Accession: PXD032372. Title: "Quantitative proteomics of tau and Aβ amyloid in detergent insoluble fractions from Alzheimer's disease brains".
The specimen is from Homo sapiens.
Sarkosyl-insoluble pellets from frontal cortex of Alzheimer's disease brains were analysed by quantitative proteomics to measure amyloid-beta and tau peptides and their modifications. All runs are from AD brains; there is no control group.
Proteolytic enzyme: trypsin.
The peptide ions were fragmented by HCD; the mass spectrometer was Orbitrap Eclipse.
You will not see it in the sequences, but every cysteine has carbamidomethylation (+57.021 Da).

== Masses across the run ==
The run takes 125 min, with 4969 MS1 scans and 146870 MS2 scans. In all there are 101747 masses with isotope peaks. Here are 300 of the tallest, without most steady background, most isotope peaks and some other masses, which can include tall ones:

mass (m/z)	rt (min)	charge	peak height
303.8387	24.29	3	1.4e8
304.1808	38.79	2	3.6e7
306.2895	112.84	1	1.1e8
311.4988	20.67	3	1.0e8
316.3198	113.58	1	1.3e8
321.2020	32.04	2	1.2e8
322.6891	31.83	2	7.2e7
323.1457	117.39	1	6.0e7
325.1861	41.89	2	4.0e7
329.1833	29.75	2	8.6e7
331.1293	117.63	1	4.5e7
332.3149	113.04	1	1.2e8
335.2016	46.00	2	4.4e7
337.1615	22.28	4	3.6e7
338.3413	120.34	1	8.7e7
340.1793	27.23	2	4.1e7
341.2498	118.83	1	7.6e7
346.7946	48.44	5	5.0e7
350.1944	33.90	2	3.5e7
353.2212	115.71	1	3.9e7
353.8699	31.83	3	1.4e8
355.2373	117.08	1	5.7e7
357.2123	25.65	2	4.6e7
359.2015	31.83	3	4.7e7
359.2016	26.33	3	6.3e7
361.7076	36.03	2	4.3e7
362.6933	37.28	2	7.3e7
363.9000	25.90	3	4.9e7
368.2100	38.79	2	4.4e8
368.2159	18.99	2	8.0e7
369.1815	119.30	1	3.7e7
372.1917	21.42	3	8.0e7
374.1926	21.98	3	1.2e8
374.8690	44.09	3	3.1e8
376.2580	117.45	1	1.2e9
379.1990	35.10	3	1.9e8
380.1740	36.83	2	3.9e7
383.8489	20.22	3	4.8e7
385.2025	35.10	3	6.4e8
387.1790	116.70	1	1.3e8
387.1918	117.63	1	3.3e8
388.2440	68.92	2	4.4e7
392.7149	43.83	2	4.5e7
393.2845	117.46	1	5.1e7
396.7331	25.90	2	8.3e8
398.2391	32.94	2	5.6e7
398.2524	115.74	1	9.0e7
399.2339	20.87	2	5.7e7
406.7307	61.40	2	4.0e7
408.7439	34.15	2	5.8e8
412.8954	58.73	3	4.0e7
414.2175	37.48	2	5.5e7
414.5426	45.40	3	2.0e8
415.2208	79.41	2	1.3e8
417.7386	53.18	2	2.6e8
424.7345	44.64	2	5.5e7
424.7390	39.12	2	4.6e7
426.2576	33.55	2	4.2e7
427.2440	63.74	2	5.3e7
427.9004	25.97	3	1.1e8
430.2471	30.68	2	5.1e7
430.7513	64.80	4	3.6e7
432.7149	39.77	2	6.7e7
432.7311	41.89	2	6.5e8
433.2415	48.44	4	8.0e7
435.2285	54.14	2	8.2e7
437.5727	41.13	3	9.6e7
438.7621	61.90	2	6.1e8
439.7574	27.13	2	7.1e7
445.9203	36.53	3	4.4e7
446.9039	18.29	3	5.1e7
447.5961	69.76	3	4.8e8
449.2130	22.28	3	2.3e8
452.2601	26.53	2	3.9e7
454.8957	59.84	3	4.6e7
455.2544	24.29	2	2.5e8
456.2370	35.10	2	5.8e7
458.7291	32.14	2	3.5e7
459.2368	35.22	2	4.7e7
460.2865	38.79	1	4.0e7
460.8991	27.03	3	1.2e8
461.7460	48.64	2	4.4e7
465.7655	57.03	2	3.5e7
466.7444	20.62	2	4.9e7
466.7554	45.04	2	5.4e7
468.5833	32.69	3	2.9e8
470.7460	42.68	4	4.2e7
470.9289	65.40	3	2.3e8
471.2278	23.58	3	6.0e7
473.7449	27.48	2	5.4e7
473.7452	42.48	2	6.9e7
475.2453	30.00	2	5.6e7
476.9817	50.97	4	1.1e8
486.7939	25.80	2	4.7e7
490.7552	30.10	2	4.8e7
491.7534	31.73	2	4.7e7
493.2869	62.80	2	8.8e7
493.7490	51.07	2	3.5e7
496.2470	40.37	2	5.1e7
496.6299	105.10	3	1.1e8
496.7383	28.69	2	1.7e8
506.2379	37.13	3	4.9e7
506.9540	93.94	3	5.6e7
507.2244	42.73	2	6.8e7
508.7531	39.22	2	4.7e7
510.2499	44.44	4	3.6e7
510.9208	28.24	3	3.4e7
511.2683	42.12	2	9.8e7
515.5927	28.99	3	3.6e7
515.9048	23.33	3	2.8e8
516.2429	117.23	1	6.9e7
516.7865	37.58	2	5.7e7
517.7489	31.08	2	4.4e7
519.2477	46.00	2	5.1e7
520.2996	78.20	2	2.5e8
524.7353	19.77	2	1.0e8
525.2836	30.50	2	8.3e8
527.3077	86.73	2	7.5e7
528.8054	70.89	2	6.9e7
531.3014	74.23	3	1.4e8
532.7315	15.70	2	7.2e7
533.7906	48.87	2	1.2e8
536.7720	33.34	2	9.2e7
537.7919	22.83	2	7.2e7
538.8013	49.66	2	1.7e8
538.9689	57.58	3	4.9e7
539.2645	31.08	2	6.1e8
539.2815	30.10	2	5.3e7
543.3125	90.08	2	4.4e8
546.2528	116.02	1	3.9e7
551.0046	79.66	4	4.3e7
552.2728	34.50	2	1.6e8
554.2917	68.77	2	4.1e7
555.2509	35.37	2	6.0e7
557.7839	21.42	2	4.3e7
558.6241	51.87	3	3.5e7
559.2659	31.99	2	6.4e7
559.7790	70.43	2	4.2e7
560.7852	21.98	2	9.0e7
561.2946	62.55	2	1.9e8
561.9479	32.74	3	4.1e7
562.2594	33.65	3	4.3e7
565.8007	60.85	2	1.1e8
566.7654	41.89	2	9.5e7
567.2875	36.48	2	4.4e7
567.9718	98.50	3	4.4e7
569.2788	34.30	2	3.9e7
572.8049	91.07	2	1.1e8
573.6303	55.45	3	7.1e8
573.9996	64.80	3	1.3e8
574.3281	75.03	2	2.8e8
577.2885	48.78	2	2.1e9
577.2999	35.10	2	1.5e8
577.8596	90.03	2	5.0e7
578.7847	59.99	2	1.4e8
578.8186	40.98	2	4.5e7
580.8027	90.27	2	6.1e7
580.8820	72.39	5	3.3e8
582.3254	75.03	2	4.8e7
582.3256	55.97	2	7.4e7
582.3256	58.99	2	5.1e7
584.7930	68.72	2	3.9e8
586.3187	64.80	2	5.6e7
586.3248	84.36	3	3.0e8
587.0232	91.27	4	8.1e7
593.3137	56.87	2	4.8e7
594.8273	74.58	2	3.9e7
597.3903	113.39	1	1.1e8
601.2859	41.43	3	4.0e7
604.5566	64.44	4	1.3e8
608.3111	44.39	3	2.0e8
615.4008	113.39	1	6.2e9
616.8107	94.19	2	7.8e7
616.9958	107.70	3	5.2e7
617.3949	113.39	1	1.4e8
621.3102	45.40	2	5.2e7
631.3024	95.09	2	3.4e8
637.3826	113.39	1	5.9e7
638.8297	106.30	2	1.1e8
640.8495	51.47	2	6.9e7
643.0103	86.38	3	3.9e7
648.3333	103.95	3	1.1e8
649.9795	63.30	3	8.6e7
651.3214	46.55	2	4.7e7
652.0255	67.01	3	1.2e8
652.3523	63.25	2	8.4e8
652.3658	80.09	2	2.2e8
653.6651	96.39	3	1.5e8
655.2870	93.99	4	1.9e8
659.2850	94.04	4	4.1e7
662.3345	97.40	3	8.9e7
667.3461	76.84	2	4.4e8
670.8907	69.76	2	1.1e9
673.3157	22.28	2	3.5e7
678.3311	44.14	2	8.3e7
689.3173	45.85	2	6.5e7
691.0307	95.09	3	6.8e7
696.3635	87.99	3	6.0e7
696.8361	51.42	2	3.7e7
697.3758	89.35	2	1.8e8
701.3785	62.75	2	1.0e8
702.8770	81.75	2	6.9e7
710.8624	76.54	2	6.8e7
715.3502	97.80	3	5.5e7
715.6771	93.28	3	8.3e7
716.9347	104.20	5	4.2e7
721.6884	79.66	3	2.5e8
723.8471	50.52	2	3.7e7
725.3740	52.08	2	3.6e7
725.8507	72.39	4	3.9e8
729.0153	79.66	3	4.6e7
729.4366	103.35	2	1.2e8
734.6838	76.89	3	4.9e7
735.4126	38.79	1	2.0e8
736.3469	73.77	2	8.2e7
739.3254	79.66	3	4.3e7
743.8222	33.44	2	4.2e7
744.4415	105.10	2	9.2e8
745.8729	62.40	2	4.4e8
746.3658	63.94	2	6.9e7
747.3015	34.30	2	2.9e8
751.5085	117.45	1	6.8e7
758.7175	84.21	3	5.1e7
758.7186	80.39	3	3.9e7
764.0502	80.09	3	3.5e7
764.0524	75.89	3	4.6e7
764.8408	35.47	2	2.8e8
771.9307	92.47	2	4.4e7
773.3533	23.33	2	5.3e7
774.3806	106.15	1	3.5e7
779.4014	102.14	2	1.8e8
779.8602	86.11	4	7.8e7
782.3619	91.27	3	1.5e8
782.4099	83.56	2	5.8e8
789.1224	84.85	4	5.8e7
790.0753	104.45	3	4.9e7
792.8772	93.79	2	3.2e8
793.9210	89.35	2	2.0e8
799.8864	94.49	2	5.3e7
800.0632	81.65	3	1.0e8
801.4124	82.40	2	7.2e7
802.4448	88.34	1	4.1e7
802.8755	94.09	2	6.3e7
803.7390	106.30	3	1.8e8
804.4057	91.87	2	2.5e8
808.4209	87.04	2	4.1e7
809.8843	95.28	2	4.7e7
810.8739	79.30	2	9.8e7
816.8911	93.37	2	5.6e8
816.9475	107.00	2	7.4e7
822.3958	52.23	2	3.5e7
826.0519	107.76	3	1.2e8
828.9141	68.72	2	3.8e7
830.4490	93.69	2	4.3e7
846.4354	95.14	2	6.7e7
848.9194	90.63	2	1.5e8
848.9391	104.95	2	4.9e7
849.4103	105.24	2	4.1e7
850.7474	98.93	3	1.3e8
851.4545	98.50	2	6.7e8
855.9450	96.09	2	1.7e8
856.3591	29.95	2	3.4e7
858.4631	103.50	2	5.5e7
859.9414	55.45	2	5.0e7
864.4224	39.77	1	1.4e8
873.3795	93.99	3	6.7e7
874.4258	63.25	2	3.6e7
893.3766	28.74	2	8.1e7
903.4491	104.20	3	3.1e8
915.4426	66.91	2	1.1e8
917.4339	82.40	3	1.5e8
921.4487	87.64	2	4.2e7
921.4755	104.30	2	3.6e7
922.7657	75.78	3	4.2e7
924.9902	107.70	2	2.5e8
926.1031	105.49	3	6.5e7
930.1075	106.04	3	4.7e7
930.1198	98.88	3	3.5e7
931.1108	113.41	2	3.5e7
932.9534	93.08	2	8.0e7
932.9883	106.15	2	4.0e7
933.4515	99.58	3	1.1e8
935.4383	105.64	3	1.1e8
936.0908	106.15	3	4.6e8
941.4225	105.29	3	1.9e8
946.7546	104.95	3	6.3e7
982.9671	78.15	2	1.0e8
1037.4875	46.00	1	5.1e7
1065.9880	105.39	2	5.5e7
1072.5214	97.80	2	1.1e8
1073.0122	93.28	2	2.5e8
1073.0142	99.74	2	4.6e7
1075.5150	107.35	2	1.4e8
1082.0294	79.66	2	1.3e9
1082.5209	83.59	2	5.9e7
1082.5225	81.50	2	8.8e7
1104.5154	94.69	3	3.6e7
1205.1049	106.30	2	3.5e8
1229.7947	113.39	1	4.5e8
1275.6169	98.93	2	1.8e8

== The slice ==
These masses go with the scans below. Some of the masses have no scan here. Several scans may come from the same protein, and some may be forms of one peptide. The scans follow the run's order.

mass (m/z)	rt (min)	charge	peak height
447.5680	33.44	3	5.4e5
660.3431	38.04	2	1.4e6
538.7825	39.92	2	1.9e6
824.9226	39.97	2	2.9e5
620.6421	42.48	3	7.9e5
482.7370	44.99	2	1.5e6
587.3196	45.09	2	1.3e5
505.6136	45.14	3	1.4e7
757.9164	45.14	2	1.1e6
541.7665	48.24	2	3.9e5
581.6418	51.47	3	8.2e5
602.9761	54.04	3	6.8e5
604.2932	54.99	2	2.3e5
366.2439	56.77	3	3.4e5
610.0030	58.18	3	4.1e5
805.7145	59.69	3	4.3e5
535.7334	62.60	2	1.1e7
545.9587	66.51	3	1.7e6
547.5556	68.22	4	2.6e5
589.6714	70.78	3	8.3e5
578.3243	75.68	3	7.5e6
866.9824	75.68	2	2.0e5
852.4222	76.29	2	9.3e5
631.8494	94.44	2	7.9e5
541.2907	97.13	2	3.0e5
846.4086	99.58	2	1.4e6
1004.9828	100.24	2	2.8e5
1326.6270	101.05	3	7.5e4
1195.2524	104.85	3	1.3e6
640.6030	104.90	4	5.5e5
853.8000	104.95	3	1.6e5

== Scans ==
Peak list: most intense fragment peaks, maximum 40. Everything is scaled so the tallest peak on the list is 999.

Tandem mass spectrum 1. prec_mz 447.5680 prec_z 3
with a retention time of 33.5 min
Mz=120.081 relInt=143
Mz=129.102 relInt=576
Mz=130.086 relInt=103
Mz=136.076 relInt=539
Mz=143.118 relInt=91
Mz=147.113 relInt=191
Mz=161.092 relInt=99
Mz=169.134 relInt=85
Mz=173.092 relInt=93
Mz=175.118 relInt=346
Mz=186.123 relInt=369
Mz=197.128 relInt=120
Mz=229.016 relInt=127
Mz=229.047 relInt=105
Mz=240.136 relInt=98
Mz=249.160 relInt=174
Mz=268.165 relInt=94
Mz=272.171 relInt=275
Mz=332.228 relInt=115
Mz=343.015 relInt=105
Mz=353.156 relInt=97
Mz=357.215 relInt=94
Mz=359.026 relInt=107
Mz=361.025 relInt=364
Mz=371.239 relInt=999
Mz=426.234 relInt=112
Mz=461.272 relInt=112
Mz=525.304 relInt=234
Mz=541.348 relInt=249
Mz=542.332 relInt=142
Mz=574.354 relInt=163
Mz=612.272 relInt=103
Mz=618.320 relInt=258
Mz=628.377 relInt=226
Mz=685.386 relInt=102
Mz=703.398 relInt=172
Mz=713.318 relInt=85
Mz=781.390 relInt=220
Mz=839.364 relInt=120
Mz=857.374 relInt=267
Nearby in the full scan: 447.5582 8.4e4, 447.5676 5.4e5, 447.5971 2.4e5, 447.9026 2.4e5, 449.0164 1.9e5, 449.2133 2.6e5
Peak annotations: 175.12 y1, 371.24 y3, 186.12 y3++, 541.35 y5, 628.38 y6, 612.27 b6, 713.32 b7, 857.37 b9, 839.36 b9-H2O, 268.17 int GIP
Assignment: EDRGPGTSGIPVR 99%
Likely also present: KEPAVLELEGKK, 3+, precursor 447.60. Ions: 147.11 y1, 332.23 y3, 426.23 b4, 461.27 y4, 525.30 b5, 574.35 y5, 703.40 y6

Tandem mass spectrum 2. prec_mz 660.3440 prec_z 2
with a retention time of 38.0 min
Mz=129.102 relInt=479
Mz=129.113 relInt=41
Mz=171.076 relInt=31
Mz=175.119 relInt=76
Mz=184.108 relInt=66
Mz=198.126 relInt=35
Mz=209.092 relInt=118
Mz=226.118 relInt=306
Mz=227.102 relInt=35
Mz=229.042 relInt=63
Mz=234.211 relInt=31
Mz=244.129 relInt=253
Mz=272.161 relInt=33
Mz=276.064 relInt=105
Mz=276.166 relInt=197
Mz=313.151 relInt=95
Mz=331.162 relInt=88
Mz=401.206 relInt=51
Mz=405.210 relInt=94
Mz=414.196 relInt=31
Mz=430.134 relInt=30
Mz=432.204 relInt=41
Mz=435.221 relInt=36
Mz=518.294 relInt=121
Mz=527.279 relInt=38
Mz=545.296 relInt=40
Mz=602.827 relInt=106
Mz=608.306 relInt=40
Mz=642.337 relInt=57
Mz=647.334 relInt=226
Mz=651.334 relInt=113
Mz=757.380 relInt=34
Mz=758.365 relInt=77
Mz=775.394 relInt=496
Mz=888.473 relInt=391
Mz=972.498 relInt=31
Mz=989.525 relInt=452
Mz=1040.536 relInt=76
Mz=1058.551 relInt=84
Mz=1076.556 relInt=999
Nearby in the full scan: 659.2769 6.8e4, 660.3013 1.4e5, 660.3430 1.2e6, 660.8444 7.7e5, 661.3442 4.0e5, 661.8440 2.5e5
Peak annotations: 175.12 y1, 276.17 y2, 405.21 y3, 518.29 y4, 647.33 y5, 775.39 y6, 888.47 y7, 989.53 y8, 1076.56 y9, 602.83 y10++, 244.13 b2, 331.16 b3, 432.20 b4, 545.30 b5, 757.38 y6-H2O, 758.37 y6-NH3, 972.50 y8-NH3, 1058.55 y9-H2O, 226.12 b2-H2O, 227.10 b2-NH3, 313.15 b3-H2O, 414.20 b4-H2O, 527.28 b5-H2O, 651.33 precursor-H2O++, 129.11 R immonium
Assignment: DKSTLQEIETR 99%

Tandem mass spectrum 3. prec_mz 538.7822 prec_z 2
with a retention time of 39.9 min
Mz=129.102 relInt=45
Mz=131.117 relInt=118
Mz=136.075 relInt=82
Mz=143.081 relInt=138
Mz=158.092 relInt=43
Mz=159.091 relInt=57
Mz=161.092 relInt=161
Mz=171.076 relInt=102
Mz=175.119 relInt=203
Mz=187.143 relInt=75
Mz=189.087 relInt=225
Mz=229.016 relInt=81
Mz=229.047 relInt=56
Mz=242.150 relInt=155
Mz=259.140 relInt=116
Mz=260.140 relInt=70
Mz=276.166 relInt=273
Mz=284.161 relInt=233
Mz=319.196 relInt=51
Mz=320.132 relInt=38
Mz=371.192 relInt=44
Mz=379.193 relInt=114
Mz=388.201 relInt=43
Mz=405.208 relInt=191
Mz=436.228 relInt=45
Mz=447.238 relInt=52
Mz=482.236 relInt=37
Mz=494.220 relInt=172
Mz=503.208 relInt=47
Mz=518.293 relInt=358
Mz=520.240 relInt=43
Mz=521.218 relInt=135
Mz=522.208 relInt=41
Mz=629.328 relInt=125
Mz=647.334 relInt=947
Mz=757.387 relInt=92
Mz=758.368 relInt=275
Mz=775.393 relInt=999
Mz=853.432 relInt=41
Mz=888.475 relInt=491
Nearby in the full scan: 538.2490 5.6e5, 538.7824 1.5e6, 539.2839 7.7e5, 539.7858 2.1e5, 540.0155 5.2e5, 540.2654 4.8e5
Against scan 2, this peptide measures about 243.12 Da lighter. The peaks in common include that scan's y1, y2, y3, y4, y5, y6 and y7. Shifted by that mass: that scan's b4 to 189.09 (b2 here).
Peak annotations: 175.12 y1, 276.17 y2, 405.21 y3, 518.29 y4, 647.33 y5, 775.39 y6, 388.20 y6++, 888.48 y7, 189.09 b2, 158.09 y1-NH3, 259.14 y2-NH3, 629.33 y5-H2O, 757.39 y6-H2O, 758.37 y6-NH3, 379.19 y6-H2O++, 436.23 y7-NH3++, 171.08 b2-H2O, 284.16 b3-H2O, 161.09 a2, 242.15 int LQ, 371.19 int LQE
Assignment: STLQEIETR 99%

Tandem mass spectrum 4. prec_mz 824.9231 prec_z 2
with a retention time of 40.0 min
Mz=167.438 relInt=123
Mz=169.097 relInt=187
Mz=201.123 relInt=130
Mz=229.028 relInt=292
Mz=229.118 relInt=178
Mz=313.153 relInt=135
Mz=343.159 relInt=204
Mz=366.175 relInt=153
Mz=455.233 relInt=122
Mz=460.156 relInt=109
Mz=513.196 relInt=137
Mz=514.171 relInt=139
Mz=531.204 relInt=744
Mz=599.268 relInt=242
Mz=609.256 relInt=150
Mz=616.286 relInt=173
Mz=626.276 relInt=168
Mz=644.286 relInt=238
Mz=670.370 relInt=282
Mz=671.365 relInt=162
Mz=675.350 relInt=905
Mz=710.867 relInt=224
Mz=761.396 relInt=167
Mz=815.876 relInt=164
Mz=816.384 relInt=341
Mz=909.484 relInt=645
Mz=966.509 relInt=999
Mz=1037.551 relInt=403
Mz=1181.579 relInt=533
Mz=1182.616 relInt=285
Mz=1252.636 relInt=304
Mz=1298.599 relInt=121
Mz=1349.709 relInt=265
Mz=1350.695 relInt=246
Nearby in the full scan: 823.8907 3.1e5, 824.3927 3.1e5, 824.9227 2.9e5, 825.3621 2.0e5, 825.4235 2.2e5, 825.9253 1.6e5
Peak annotations: 670.37 y7, 909.48 y10, 966.51 y11, 1037.55 y12, 1181.58 y14, 1252.64 y15, 1349.71 y16, 675.35 y16++, 710.87 y17++, 229.12 b2, 201.12 a2, 169.10 int AP
Assignment: EVAPAGSAGPAAGQGPGVR 90%

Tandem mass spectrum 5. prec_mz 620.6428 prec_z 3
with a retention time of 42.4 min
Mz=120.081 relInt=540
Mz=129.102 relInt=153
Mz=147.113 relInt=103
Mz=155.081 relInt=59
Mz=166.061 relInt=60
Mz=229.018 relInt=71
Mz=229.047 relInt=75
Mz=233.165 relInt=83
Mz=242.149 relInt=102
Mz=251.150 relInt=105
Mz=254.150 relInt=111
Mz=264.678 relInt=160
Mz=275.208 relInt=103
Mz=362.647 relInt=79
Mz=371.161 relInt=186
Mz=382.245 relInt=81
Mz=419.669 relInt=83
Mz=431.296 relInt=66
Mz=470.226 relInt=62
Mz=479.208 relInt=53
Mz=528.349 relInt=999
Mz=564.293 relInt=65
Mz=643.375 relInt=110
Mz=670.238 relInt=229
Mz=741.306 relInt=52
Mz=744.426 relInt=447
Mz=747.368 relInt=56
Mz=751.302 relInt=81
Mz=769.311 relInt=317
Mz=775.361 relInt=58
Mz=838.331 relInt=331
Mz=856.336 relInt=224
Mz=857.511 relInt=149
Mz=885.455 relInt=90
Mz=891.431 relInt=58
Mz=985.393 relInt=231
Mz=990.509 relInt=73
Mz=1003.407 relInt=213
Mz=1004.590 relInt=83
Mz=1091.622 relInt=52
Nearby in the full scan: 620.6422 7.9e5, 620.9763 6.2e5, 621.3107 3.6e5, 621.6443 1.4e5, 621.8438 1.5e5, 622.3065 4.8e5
Peak annotations: 147.11 y1, 275.21 y2, 431.30 y4, 528.35 y5, 264.68 y5++, 643.38 y6, 744.43 y7, 857.51 y8, 1004.59 y9, 1091.62 y10, 670.24 b6, 769.31 b7, 856.34 b8, 1003.41 b9, 129.10 y1-H2O, 751.30 b7-H2O, 838.33 b8-H2O, 419.67 b8-H2O++, 985.39 b9-H2O, 155.08 int PG, 254.15 int PGV, 382.25 int PGVK, 120.08 F immonium
Assignment: SSEHDNVSFITDPGVKK 99%

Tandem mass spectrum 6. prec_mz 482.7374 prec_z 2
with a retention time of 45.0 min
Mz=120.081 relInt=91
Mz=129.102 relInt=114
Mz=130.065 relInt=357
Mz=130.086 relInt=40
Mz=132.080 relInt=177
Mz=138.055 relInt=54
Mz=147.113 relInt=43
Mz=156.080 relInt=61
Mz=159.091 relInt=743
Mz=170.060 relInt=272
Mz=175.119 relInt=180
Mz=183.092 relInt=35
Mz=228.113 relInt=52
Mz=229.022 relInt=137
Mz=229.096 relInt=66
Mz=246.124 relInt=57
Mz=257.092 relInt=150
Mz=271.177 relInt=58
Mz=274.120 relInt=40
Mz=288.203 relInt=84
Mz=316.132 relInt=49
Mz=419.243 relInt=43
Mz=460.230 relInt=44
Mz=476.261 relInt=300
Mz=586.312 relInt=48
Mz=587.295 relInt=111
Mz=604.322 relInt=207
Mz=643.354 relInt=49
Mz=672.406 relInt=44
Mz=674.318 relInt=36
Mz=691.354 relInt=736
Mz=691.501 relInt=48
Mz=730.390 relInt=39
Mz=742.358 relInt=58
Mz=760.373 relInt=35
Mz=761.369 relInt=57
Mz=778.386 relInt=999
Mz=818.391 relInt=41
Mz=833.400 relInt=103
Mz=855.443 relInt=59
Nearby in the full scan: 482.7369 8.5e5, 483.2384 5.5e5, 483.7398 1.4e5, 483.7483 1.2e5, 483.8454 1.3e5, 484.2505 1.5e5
Peak annotations: 175.12 y1, 288.20 y2, 419.24 y3, 476.26 y4, 604.32 y5, 691.35 y6, 778.39 y7, 274.12 b2, 271.18 y2-NH3, 587.30 y5-NH3, 760.37 y7-H2O, 246.12 a2, 159.09 W immonium
Assignment: WSSQGMLR 99%

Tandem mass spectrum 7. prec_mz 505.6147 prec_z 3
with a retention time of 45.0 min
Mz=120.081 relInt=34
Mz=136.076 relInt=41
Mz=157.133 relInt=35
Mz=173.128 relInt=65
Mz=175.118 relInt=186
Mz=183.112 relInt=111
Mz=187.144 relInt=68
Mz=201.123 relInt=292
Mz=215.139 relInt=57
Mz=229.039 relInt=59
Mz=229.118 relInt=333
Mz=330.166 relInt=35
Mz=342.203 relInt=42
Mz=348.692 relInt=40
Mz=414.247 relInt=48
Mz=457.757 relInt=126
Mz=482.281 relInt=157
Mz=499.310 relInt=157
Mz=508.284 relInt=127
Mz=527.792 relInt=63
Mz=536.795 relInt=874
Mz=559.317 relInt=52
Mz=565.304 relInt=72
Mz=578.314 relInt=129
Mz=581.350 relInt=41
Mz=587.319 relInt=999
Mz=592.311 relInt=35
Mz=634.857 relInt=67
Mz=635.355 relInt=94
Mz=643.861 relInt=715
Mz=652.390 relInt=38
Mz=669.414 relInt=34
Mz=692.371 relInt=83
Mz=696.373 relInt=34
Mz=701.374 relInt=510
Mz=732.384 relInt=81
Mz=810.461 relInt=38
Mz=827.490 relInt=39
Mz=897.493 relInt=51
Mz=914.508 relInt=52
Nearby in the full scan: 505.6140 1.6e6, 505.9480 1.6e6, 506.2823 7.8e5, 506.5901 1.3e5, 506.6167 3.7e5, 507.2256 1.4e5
Peak annotations: 175.12 y1, 499.31 y4, 669.41 y6, 827.49 y8, 414.25 y8++, 914.51 y9, 457.76 y9++, 508.28 y10++, 536.80 y11++, 587.32 y12++, 643.86 y13++, 701.37 y14++, 229.12 b2, 342.20 b3, 482.28 y4-NH3, 581.35 y5-NH3, 652.39 y6-NH3, 810.46 y8-NH3, 897.49 y9-NH3, 527.79 y11-H2O++, 578.31 y12-H2O++, 634.86 y13-H2O++, 635.36 y13-NH3++, 692.37 y14-H2O++, 201.12 a2, 187.14 int LT-CO, 215.14 int LT, 330.17 int DLT
Assignment: LDLTGTSGTAVPARR 99%

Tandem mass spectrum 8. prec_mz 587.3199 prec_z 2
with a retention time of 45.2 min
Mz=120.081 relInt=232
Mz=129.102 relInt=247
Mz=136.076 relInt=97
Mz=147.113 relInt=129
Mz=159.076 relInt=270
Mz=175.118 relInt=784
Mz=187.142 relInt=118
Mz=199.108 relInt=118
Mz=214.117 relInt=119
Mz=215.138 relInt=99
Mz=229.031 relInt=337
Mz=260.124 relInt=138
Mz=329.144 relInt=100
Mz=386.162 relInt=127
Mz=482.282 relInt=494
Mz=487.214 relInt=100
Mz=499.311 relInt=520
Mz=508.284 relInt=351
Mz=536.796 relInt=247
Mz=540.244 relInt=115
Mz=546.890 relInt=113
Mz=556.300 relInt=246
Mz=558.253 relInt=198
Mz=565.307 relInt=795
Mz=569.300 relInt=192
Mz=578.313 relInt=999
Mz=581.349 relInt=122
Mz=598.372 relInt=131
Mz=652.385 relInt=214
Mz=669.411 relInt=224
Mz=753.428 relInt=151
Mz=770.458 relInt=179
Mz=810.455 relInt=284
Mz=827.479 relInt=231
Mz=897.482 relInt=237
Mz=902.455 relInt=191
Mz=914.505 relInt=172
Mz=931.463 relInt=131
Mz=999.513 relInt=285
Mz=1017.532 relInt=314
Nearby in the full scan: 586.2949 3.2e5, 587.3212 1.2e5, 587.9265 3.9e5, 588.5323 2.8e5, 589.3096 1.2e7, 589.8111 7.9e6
Compared with scan 7, this peptide measures about 341.20 Da lighter. The peaks in common include scan 7's y1, y4, y6, y8, y9, y10++ and y11++.
Peak annotations: 175.12 y1, 499.31 y4, 598.37 y5, 669.41 y6, 770.46 y7, 827.48 y8, 914.51 y9, 508.28 y10++, 536.80 y11++, 159.08 b2, 260.12 b3, 999.51 b11, 482.28 y4-NH3, 581.35 y5-NH3, 652.39 y6-NH3, 753.43 y7-NH3, 810.46 y8-NH3, 897.48 y9-NH3, 329.14 b4-H2O, 386.16 b5-H2O, 487.21 b6-H2O, 558.25 b7-H2O, 578.31 precursor-H2O++
Assignment: TGTSGTAVPARR 99%

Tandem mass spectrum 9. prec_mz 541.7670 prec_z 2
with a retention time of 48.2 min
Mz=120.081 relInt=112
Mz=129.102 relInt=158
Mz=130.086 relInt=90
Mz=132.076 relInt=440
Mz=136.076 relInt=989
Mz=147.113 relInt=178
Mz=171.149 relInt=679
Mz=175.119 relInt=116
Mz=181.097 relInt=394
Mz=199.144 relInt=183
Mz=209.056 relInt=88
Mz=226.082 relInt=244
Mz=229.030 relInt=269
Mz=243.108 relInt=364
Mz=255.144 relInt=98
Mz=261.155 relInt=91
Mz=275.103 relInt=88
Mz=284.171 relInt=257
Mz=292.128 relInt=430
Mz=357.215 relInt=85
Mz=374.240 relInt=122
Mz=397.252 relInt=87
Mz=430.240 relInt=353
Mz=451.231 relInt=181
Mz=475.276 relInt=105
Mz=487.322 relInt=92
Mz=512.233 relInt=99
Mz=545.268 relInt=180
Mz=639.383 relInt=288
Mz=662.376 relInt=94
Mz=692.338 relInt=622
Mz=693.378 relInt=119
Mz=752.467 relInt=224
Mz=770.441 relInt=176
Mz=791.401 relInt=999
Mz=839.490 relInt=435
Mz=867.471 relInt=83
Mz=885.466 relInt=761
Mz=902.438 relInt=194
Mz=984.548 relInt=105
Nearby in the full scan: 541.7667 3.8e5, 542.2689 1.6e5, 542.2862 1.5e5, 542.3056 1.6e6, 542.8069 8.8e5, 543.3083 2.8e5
Peak annotations: 175.12 y1, 430.24 y4, 545.27 y5, 692.34 y6, 791.40 y7, 292.13 b2, 255.14 y2-NH3, 902.44 y8-NH3, 451.23 y8-H2O++, 275.10 b2-NH3, 120.08 F immonium, 136.08 Y immonium
Assignment: YQVFDSAPR 99%

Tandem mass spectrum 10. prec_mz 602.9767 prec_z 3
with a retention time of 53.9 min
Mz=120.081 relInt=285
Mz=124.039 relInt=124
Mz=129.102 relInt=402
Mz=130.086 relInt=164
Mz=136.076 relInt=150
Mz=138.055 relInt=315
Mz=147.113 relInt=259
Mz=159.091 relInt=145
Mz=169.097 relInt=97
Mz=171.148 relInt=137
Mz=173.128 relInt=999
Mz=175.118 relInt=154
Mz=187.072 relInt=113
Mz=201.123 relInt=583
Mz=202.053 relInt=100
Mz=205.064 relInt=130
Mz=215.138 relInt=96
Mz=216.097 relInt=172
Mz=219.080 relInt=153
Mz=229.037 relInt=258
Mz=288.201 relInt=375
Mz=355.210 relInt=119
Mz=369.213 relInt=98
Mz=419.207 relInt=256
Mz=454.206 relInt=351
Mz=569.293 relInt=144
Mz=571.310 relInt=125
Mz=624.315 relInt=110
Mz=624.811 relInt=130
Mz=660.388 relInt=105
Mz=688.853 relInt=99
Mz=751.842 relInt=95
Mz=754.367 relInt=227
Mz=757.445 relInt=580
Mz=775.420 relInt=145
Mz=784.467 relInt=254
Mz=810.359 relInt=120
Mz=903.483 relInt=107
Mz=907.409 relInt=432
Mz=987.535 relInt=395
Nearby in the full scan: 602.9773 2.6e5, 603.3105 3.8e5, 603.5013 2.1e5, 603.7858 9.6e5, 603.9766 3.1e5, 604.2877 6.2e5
Peak annotations: 175.12 y1, 419.21 y3, 660.39 y5, 775.42 y6, 903.48 y7, 569.29 y9++, 754.37 y12++, 201.12 b2, 355.21 y3-CH4SO, 624.32 y10-H2O++, 624.81 y10-NH3++, 173.13 a2, 120.08 F immonium
Assignment: SLVNQQSFQDIKPM[Oxidation]R 85%; alternatively SLVNQQSFQDIKP[Oxidation]MR 10%

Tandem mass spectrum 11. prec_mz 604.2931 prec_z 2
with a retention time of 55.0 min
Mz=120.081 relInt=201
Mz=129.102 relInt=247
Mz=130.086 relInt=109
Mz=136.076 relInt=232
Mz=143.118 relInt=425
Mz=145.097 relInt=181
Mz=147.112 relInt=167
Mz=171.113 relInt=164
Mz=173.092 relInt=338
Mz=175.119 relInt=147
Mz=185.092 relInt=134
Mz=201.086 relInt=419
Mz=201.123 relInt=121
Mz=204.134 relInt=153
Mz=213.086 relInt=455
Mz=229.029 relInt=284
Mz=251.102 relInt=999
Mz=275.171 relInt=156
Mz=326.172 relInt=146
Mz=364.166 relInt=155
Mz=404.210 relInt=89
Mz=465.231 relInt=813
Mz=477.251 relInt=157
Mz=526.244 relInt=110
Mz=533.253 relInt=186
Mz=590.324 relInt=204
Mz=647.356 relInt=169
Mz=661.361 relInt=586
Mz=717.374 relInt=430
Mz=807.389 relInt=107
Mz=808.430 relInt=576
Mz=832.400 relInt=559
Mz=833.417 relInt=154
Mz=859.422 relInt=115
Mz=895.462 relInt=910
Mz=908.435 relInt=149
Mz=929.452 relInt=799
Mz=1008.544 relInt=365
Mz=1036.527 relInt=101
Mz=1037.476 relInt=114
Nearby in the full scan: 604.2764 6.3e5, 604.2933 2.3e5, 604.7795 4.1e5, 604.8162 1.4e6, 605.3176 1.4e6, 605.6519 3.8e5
Peak annotations: 147.11 y1, 204.13 y2, 364.17 y3, 477.25 y4, 647.36 y6, 807.39 y7, 908.44 y8, 1037.48 y9, 171.11 b2, 129.10 y1-H2O, 130.09 y1-NH3, 143.12 a2
Assignment: GIETCGILCGK 99%

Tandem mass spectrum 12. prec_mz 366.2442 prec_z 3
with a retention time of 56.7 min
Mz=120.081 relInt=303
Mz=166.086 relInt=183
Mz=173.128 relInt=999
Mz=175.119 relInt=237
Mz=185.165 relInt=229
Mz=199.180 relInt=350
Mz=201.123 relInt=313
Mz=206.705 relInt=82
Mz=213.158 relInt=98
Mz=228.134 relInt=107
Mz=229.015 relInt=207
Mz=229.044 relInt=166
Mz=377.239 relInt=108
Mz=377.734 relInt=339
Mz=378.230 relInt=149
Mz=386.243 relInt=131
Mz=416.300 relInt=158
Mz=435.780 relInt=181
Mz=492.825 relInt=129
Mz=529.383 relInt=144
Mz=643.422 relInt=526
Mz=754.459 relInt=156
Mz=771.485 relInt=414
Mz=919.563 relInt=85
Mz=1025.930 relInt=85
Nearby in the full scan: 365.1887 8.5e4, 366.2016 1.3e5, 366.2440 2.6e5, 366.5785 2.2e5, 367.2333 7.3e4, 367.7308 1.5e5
Peak annotations: 175.12 y1, 416.30 y3, 529.38 y4, 643.42 y5, 771.49 y6, 386.24 y6++, 435.78 y7++, 754.46 y6-NH3, 377.73 y6-NH3++, 199.18 a2, 185.17 int LV-CO, 213.16 int LV, 228.13 int VQ
Assignment: LLVQNILKR 99%

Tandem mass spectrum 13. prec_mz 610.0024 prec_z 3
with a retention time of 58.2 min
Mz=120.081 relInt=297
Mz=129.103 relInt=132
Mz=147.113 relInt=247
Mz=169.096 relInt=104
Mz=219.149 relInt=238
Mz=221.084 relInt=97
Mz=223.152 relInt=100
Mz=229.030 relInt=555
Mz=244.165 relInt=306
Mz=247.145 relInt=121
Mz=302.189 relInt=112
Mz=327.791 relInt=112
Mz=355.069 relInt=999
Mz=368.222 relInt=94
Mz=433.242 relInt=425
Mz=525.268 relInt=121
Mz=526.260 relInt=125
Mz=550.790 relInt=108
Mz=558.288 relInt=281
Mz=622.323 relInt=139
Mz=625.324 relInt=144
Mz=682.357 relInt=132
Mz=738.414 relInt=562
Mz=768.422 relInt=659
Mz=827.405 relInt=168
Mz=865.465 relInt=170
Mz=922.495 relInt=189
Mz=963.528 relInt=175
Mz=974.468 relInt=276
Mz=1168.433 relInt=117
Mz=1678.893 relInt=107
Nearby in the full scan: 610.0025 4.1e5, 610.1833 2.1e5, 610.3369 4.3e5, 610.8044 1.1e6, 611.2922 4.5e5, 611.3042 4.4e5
Peak annotations: 147.11 y1, 244.17 y2, 558.29 y6, 768.42 y8, 433.24 y9++, 922.50 y10, 526.26 b5, 625.32 b6, 738.41 b7, 963.53 b10, 129.10 y1-H2O, 169.10 int PA, 525.27 int PLGAGE
Assignment: VTTHSVLPAGPPLGAGEPK 99%

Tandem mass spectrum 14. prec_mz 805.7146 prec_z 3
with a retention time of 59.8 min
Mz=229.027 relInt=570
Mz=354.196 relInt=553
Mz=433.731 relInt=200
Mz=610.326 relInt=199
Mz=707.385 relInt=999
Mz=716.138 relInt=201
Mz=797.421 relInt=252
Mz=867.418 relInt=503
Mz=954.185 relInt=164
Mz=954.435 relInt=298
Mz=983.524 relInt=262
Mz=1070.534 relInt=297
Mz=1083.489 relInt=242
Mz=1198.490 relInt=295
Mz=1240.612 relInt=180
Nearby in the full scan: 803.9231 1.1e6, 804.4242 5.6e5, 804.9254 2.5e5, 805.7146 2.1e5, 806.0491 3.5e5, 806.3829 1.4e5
Peak annotations: 610.33 y6, 707.39 y7, 354.20 y7++, 867.42 y8, 954.44 y9, 1083.49 y10, 797.42 b7, 983.52 b9, 433.73 b8-H2O++
Assignment: RSPNTQLSVSFDESCPPGPSPR 90%

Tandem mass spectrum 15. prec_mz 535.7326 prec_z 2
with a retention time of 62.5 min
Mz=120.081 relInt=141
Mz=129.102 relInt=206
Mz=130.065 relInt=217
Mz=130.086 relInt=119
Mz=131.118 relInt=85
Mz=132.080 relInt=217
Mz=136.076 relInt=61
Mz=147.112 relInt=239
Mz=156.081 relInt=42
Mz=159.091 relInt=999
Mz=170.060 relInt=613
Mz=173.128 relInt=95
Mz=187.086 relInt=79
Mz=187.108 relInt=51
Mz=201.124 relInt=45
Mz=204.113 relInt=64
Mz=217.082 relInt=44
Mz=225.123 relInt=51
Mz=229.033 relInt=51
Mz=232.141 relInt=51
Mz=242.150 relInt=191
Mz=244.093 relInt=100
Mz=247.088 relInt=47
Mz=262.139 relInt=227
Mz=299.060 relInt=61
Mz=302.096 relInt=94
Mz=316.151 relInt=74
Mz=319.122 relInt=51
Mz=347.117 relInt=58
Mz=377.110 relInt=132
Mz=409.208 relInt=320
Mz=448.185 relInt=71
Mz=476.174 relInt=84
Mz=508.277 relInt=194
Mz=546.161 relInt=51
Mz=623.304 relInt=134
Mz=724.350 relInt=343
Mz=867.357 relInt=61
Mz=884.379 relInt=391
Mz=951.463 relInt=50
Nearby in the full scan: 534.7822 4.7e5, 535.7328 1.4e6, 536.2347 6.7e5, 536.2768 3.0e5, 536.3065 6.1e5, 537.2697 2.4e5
Peak annotations: 147.11 y1, 262.14 y2, 409.21 y3, 508.28 y4, 623.30 y5, 724.35 y6, 884.38 y7, 347.12 b2, 129.10 y1-H2O, 130.09 y1-NH3, 867.36 y7-NH3, 319.12 a2, 217.08 int TD, 316.15 int TDV, 377.11 int CTD, 120.08 F immonium, 159.09 W immonium
Assignment: WCTDVFDK 99%

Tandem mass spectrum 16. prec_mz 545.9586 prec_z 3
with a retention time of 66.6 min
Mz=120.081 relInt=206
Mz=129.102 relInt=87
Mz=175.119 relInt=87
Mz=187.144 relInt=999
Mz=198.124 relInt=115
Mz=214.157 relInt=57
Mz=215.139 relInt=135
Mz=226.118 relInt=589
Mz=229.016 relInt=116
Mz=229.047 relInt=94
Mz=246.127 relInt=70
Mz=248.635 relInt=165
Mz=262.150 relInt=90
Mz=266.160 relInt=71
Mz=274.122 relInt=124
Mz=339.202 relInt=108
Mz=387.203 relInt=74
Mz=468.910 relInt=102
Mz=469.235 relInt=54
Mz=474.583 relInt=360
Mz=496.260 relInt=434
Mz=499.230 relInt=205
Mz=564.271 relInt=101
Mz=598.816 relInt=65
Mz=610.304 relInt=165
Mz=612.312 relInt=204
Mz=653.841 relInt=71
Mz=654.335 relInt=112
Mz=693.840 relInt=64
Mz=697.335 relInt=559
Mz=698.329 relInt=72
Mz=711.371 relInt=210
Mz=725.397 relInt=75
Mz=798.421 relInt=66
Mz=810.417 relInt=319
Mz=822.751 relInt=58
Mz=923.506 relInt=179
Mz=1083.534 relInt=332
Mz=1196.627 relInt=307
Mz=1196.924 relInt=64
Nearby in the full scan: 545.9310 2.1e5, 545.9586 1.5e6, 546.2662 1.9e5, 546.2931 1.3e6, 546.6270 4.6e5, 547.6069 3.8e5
Peak annotations: 175.12 y1, 262.15 y2, 496.26 y4, 248.64 y4++, 610.30 y5, 697.34 y6, 810.42 y7, 923.51 y8, 1083.53 y9, 1196.63 y10, 598.82 y10++, 711.37 y12++, 474.58 y12+++, 215.14 b2, 653.84 y11-H2O++, 654.34 y11-NH3++, 187.14 a2, 198.12 int PQ-CO, 226.12 int PQ, 246.13 int IC-CO, 274.12 int IC, 339.20 int LPQ, 387.20 int ICL, 499.23 int PQIC, 725.40 int PQICLL
Assignment: TLPQICLLSNPHSR 99%

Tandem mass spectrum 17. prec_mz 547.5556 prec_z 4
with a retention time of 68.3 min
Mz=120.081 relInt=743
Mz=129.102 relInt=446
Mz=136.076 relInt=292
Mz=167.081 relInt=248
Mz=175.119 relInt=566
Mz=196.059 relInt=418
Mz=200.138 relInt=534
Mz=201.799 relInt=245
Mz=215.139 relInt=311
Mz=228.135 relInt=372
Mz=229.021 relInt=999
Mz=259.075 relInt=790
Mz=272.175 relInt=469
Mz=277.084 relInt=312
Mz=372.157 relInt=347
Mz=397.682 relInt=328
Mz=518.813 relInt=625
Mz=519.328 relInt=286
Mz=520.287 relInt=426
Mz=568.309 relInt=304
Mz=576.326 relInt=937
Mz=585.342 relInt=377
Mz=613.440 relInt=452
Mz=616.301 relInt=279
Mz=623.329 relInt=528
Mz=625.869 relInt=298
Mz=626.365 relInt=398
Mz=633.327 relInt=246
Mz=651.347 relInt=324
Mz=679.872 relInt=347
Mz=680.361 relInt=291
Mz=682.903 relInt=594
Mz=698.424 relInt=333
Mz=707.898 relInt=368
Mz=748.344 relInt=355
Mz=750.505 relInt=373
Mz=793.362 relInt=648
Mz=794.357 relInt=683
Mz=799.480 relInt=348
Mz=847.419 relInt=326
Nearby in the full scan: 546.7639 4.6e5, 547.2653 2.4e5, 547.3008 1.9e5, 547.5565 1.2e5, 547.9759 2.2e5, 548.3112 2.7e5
Peak annotations: 175.12 y1, 633.33 y5, 748.34 y6, 847.42 y7, 623.33 y11++, 679.87 y12++, 520.29 b4, 616.30 y5-NH3, 136.08 Y immonium
Assignment: YEKVPVILVGNKVDLESER 90%

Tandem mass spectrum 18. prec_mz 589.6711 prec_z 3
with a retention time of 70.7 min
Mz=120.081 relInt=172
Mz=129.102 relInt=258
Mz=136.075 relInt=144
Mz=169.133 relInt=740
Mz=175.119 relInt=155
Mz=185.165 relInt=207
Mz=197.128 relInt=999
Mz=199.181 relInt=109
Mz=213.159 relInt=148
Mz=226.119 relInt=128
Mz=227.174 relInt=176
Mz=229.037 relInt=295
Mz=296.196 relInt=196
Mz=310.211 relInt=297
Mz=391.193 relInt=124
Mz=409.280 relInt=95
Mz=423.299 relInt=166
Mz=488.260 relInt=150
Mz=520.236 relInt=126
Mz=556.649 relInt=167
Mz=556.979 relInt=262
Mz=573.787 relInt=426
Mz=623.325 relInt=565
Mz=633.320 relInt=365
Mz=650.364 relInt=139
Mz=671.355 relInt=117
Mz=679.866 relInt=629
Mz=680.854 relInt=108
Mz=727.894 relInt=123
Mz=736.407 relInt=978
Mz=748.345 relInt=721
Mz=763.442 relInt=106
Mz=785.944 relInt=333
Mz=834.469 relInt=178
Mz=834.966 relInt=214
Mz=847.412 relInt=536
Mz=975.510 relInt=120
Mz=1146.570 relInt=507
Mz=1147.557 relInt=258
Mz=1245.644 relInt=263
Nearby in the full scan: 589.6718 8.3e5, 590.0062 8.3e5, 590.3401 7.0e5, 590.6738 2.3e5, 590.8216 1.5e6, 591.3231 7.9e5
Relative to scan 17, this peptide measures about 420.20 Da lighter. Shared peaks include that scan's y1, y5, y6, y7, y11++ and y12++.
Peak annotations: 175.12 y1, 391.19 y3, 520.24 y4, 633.32 y5, 748.35 y6, 847.41 y7, 975.51 y8, 488.26 y8++, 1146.57 y10, 573.79 y10++, 1245.64 y11, 623.33 y11++, 679.87 y12++, 736.41 y13++, 785.94 y14++, 834.47 y15++, 556.65 y15+++, 197.13 b2, 296.20 b3, 409.28 b4, 671.36 y12-NH3++, 727.89 y13-NH3++, 169.13 a2, 185.17 int VI-CO, 199.18 int IL-CO, 213.16 int VI, 227.17 int IL, 310.21 int PVI, 423.30 int PVIL, 556.98 y15+++ isotope, 834.97 y15++ isotope
Assignment: VPVILVGNKVDLESER 99%

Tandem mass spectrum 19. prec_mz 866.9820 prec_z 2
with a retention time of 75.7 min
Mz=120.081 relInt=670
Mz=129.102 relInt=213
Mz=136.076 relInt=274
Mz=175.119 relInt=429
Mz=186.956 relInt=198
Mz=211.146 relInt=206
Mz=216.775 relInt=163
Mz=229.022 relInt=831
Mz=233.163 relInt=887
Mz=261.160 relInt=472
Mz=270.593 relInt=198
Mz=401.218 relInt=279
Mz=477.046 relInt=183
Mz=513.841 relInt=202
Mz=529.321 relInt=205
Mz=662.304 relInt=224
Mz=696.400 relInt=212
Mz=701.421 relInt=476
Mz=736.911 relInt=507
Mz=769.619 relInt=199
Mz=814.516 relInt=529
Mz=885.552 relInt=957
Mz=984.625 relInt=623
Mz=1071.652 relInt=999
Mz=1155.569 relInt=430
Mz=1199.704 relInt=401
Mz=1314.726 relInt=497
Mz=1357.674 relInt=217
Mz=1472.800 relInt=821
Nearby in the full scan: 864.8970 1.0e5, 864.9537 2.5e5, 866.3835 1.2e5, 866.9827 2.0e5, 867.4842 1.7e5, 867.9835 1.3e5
Peak annotations: 175.12 y1, 701.42 y6, 814.52 y7, 885.55 y8, 984.63 y9, 1071.65 y10, 1199.70 y11, 1314.73 y12, 1472.80 y14, 736.91 y14++, 261.16 b2, 662.30 b6, 401.22 b4-H2O, 233.16 a2, 120.08 F immonium
Assignment: FISADQSVALGELVKR 99%

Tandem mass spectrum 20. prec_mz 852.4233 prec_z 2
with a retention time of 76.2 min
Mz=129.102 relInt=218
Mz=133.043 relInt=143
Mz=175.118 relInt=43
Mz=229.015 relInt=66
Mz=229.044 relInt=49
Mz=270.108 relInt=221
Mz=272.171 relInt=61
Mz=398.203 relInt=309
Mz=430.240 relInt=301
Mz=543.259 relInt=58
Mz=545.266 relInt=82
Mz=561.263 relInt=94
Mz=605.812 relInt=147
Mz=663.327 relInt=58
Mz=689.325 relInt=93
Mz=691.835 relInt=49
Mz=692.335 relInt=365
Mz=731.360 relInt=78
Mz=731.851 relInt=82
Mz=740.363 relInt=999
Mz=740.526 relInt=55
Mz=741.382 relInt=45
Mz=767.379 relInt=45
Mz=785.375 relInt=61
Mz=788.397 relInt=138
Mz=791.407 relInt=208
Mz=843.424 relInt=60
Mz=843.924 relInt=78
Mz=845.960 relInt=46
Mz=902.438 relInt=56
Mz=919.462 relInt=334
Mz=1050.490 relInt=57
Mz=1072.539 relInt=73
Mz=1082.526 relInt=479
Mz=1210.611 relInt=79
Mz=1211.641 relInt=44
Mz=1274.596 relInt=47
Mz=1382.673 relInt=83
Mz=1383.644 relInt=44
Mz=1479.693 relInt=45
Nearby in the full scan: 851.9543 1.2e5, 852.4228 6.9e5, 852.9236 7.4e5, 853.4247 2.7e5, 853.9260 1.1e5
Against scan 9, this peptide measures about 621.31 Da heavier. The peaks in common include that scan's y1, y4, y5, y6 and y7.
Peak annotations: 175.12 y1, 272.17 y2, 430.24 y4, 545.27 y5, 692.34 y6, 791.41 y7, 919.46 y8, 1082.53 y9, 1210.61 y10, 605.81 y10++, 663.33 y11++, 1382.67 y12, 691.84 y12++, 740.36 y13++, 785.38 b7, 1274.60 b11, 902.44 y8-NH3, 731.36 y13-H2O++, 731.85 y13-NH3++, 788.40 y14-NH3++, 843.42 precursor-H2O++, 270.11 int PGD, 398.20 int PGDK, 561.26 int PGDKY, 689.33 int PGDKYQ, 843.92 precursor-H2O++ isotope
Assignment: [Gln->pyro-Glu]-QIPGDKYQVFDSAPR 99%

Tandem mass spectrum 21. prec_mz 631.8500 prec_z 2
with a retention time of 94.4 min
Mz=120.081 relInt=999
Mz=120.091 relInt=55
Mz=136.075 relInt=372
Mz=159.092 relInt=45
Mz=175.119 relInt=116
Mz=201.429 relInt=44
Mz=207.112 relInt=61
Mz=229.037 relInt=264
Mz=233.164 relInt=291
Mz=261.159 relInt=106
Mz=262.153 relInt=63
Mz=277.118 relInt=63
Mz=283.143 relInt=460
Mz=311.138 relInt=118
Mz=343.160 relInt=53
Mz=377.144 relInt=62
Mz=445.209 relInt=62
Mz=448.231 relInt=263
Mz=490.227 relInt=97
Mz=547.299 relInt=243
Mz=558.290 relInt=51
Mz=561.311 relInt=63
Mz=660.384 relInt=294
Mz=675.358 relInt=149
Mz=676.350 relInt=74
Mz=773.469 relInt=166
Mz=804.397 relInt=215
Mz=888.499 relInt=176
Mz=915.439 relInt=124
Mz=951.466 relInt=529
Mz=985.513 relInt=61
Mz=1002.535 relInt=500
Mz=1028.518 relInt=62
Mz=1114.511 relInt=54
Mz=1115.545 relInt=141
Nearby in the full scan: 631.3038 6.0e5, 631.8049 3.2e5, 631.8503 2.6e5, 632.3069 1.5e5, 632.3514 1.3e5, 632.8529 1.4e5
Peak annotations: 175.12 y1, 448.23 y3, 547.30 y4, 660.38 y5, 773.47 y6, 888.50 y7, 1002.54 y8, 261.16 b2, 490.23 b4, 985.51 y8-NH3, 233.16 a2, 343.16 int NDL, 377.14 int FND, 120.08 F immonium
Assignment: LFNDLLVICR 99%

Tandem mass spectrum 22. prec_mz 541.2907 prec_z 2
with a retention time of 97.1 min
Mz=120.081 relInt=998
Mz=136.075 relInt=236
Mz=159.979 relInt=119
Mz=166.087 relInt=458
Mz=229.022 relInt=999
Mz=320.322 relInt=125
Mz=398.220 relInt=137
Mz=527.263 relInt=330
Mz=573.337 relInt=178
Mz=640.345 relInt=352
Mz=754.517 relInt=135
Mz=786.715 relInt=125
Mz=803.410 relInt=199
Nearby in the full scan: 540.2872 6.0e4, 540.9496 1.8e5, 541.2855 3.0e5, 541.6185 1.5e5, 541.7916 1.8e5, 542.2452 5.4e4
Peak annotations: 166.09 y1, 398.22 b3, 527.26 b4, 640.35 b5, 803.41 b6, 120.08 F immonium, 136.08 Y immonium
Assignment: LFHEIYLF 99%

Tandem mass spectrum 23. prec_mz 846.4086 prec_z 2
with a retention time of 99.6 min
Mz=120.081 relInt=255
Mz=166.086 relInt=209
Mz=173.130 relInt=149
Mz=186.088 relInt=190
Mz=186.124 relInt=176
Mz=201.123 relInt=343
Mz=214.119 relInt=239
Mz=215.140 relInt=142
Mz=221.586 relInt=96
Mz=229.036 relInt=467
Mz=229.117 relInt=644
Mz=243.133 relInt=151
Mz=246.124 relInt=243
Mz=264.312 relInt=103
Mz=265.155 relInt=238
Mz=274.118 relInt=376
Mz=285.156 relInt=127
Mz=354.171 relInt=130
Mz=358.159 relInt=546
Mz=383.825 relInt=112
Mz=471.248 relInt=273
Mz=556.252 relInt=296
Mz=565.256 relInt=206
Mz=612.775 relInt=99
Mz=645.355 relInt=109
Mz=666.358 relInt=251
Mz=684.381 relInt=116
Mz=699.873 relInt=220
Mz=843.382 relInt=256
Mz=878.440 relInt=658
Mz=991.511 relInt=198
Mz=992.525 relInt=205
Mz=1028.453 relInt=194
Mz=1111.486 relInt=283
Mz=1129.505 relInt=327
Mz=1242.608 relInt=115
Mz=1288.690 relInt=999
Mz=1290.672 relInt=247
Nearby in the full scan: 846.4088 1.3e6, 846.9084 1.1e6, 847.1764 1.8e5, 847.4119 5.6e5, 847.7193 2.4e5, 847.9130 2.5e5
Peak annotations: 166.09 y1, 265.16 y2, 229.12 b2, 358.16 b3, 471.25 b4, 843.38 b7, 1028.45 b9, 1129.51 b10, 1242.61 b11, 1111.49 b10-H2O, 201.12 a2, 285.16 int ANV, 120.08 F immonium
Assignment: VEELEDQGQTLANVF 99%

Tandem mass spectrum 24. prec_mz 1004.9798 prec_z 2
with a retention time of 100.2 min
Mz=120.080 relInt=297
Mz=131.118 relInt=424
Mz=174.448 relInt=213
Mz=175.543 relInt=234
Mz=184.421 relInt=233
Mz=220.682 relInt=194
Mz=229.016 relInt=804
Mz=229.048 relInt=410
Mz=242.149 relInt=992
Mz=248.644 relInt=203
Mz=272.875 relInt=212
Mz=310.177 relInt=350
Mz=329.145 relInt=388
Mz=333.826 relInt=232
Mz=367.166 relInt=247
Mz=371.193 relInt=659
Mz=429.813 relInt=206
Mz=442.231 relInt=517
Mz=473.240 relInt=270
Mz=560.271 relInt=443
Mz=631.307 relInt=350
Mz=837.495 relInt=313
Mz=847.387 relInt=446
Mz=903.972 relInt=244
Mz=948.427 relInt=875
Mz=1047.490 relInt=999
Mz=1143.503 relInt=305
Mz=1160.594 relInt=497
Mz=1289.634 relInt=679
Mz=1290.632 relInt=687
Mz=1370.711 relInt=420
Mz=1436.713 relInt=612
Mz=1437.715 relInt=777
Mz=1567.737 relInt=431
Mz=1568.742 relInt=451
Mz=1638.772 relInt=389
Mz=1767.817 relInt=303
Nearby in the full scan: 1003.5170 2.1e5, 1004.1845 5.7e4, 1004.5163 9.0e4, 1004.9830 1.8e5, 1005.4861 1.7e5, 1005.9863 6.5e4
Peak annotations: 310.18 y2, 473.24 y3, 560.27 y4, 631.31 y5, 847.39 y7, 948.43 y8, 1047.49 y9, 1160.59 y10, 1289.63 y11, 1436.71 y12, 1567.74 y13, 1638.77 y14, 1767.82 y15, 242.15 b2, 371.19 b3, 442.23 b4, 329.15 int QEA, 120.08 F immonium, 1290.63 y11 isotope, 1437.72 y12 isotope, 1568.74 y13 isotope
Assignment: LQEAMFELVTSEASYYK 99%

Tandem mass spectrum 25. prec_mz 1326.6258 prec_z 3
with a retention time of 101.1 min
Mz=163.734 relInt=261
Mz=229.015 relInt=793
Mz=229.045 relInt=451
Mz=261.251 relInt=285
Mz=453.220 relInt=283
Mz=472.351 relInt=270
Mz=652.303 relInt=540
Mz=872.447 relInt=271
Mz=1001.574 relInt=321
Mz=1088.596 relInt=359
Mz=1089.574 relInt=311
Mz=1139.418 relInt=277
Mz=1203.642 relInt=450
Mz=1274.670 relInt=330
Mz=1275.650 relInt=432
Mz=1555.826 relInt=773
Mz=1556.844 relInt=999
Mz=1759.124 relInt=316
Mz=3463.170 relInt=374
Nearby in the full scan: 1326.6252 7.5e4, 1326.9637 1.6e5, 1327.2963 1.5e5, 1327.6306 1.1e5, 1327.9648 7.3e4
Peak annotations: 1001.57 y9, 1088.60 y10, 1203.64 y11, 1274.67 y12, 1555.83 y15, 652.30 b7
Assignment: DSAAGHLPGSESSSTPGNGATPEEWPALADSPTTLTEALR 60%; alternatively other 40%

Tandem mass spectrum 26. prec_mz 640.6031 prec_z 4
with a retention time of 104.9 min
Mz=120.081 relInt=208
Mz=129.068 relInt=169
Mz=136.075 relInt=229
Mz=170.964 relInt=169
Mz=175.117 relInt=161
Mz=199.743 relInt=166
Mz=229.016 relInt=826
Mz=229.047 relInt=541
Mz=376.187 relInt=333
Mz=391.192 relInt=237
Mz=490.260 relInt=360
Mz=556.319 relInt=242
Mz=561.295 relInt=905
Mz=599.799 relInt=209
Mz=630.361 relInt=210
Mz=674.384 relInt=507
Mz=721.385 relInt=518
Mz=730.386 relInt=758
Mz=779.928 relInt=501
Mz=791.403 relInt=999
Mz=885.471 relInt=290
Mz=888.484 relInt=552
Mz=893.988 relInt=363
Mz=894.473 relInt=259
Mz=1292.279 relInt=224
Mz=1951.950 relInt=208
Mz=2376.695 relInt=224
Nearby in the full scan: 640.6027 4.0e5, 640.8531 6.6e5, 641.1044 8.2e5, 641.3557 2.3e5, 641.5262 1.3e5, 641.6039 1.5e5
Peak annotations: 175.12 y1, 391.19 y3, 490.26 y4, 561.30 y5, 674.38 y6, 888.48 y8, 885.47 b8, 556.32 b10++, 730.39 b13++, 779.93 b14++, 893.99 b16++, 721.39 b13-H2O++, 120.08 F immonium
Assignment: ILHPSEAHILFSNVLDVLAVSER 99%

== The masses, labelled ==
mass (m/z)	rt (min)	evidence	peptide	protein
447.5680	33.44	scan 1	EDRGPGTSGIPVR	NYAP1
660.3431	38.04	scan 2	DKSTLQEIETR	NGEF
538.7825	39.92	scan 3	STLQEIETR	NGEF
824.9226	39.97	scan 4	EVAPAGSAGPAAGQGPGVR	NYAP1
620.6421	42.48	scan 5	SSEHDNVSFITDPGVKK	HSPA12A
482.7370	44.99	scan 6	WSSQGMLR	HSPA12A (or a close relative)
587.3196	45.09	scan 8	TGTSGTAVPARR	HSPA12A
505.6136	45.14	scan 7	LDLTGTSGTAVPARR	HSPA12A
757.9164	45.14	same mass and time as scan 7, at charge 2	LDLTGTSGTAVPARR	HSPA12A
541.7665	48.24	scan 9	YQVFDSAPR	NGEF
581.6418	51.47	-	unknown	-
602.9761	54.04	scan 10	SLVNQQSFQDIKPM[Oxidation]R (site uncertain)	RAP2A (or a close relative)
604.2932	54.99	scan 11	GIETCGILCGK	STAMBPL1
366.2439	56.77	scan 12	LLVQNILKR	NGEF
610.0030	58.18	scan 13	VTTHSVLPAGPPLGAGEPK	NYAP1
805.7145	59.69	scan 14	RSPNTQLSVSFDESCPPGPSPR	NYAP1
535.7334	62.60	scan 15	WCTDVFDK	HSPA12A
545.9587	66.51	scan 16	TLPQICLLSNPHSR	NGEF
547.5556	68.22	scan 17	YEKVPVILVGNKVDLESER	RAP2A
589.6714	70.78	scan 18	VPVILVGNKVDLESER	RAP2A
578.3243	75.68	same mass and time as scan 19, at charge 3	FISADQSVALGELVKR	HSPA12A
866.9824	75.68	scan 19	FISADQSVALGELVKR	HSPA12A
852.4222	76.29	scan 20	[Gln->pyro-Glu]-QIPGDKYQVFDSAPR	NGEF
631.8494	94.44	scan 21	LFNDLLVICR	NGEF
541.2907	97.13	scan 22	LFHEIYLF	NGEF
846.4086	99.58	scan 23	VEELEDQGQTLANVF	NGEF
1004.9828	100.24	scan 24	LQEAMFELVTSEASYYK	NGEF
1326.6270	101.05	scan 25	DSAAGHLPGSESSSTPGNGATPEEWPALADSPTTLTEALR (uncertain)	a variant or close relative of NGEF, if the peptide is right
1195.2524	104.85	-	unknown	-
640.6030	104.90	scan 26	ILHPSEAHILFSNVLDVLAVSER	NGEF
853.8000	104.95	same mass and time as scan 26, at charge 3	ILHPSEAHILFSNVLDVLAVSER	NGEF

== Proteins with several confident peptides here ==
- Scans 1, 4, 13 and 14: 4 peptides of Neuronal tyrosine-phosphorylated phosphoinositide-3-kinase adapter 1 (NYAP1, Q6ZVC0). These scans cover residues 27-45, 166-187, 469-487 and 670-682 of its 841 residues.
- Scans 2, 3, 9, 12, 16, 20, 21, 22, 23, 24 and 26: 11 peptides of Ephexin-1 (NGEF, Q8N5V2). These scans cover residues 184-194, 235-248, 274-290, 308-330, 421-429, 513-545 and 550-564 of its 710 residues. Scan 25 may belong here too.
- Scans 5, 6, 7, 8, 15 and 19: 6 peptides of Heat shock 70 kDa protein 12A (HSPA12A, O43301). These scans cover residues 435-442, 563-586, 604-620 and 626-640 of its 675 residues. 1 of the peptides could also come from a close relative.
- Scans 10, 17 and 18: 3 peptides of Ras-related protein Rap-2a (RAP2A, P10114). These scans cover residues 83-97 and 106-124 of its 183 residues. 1 of the peptides could also come from a close relative.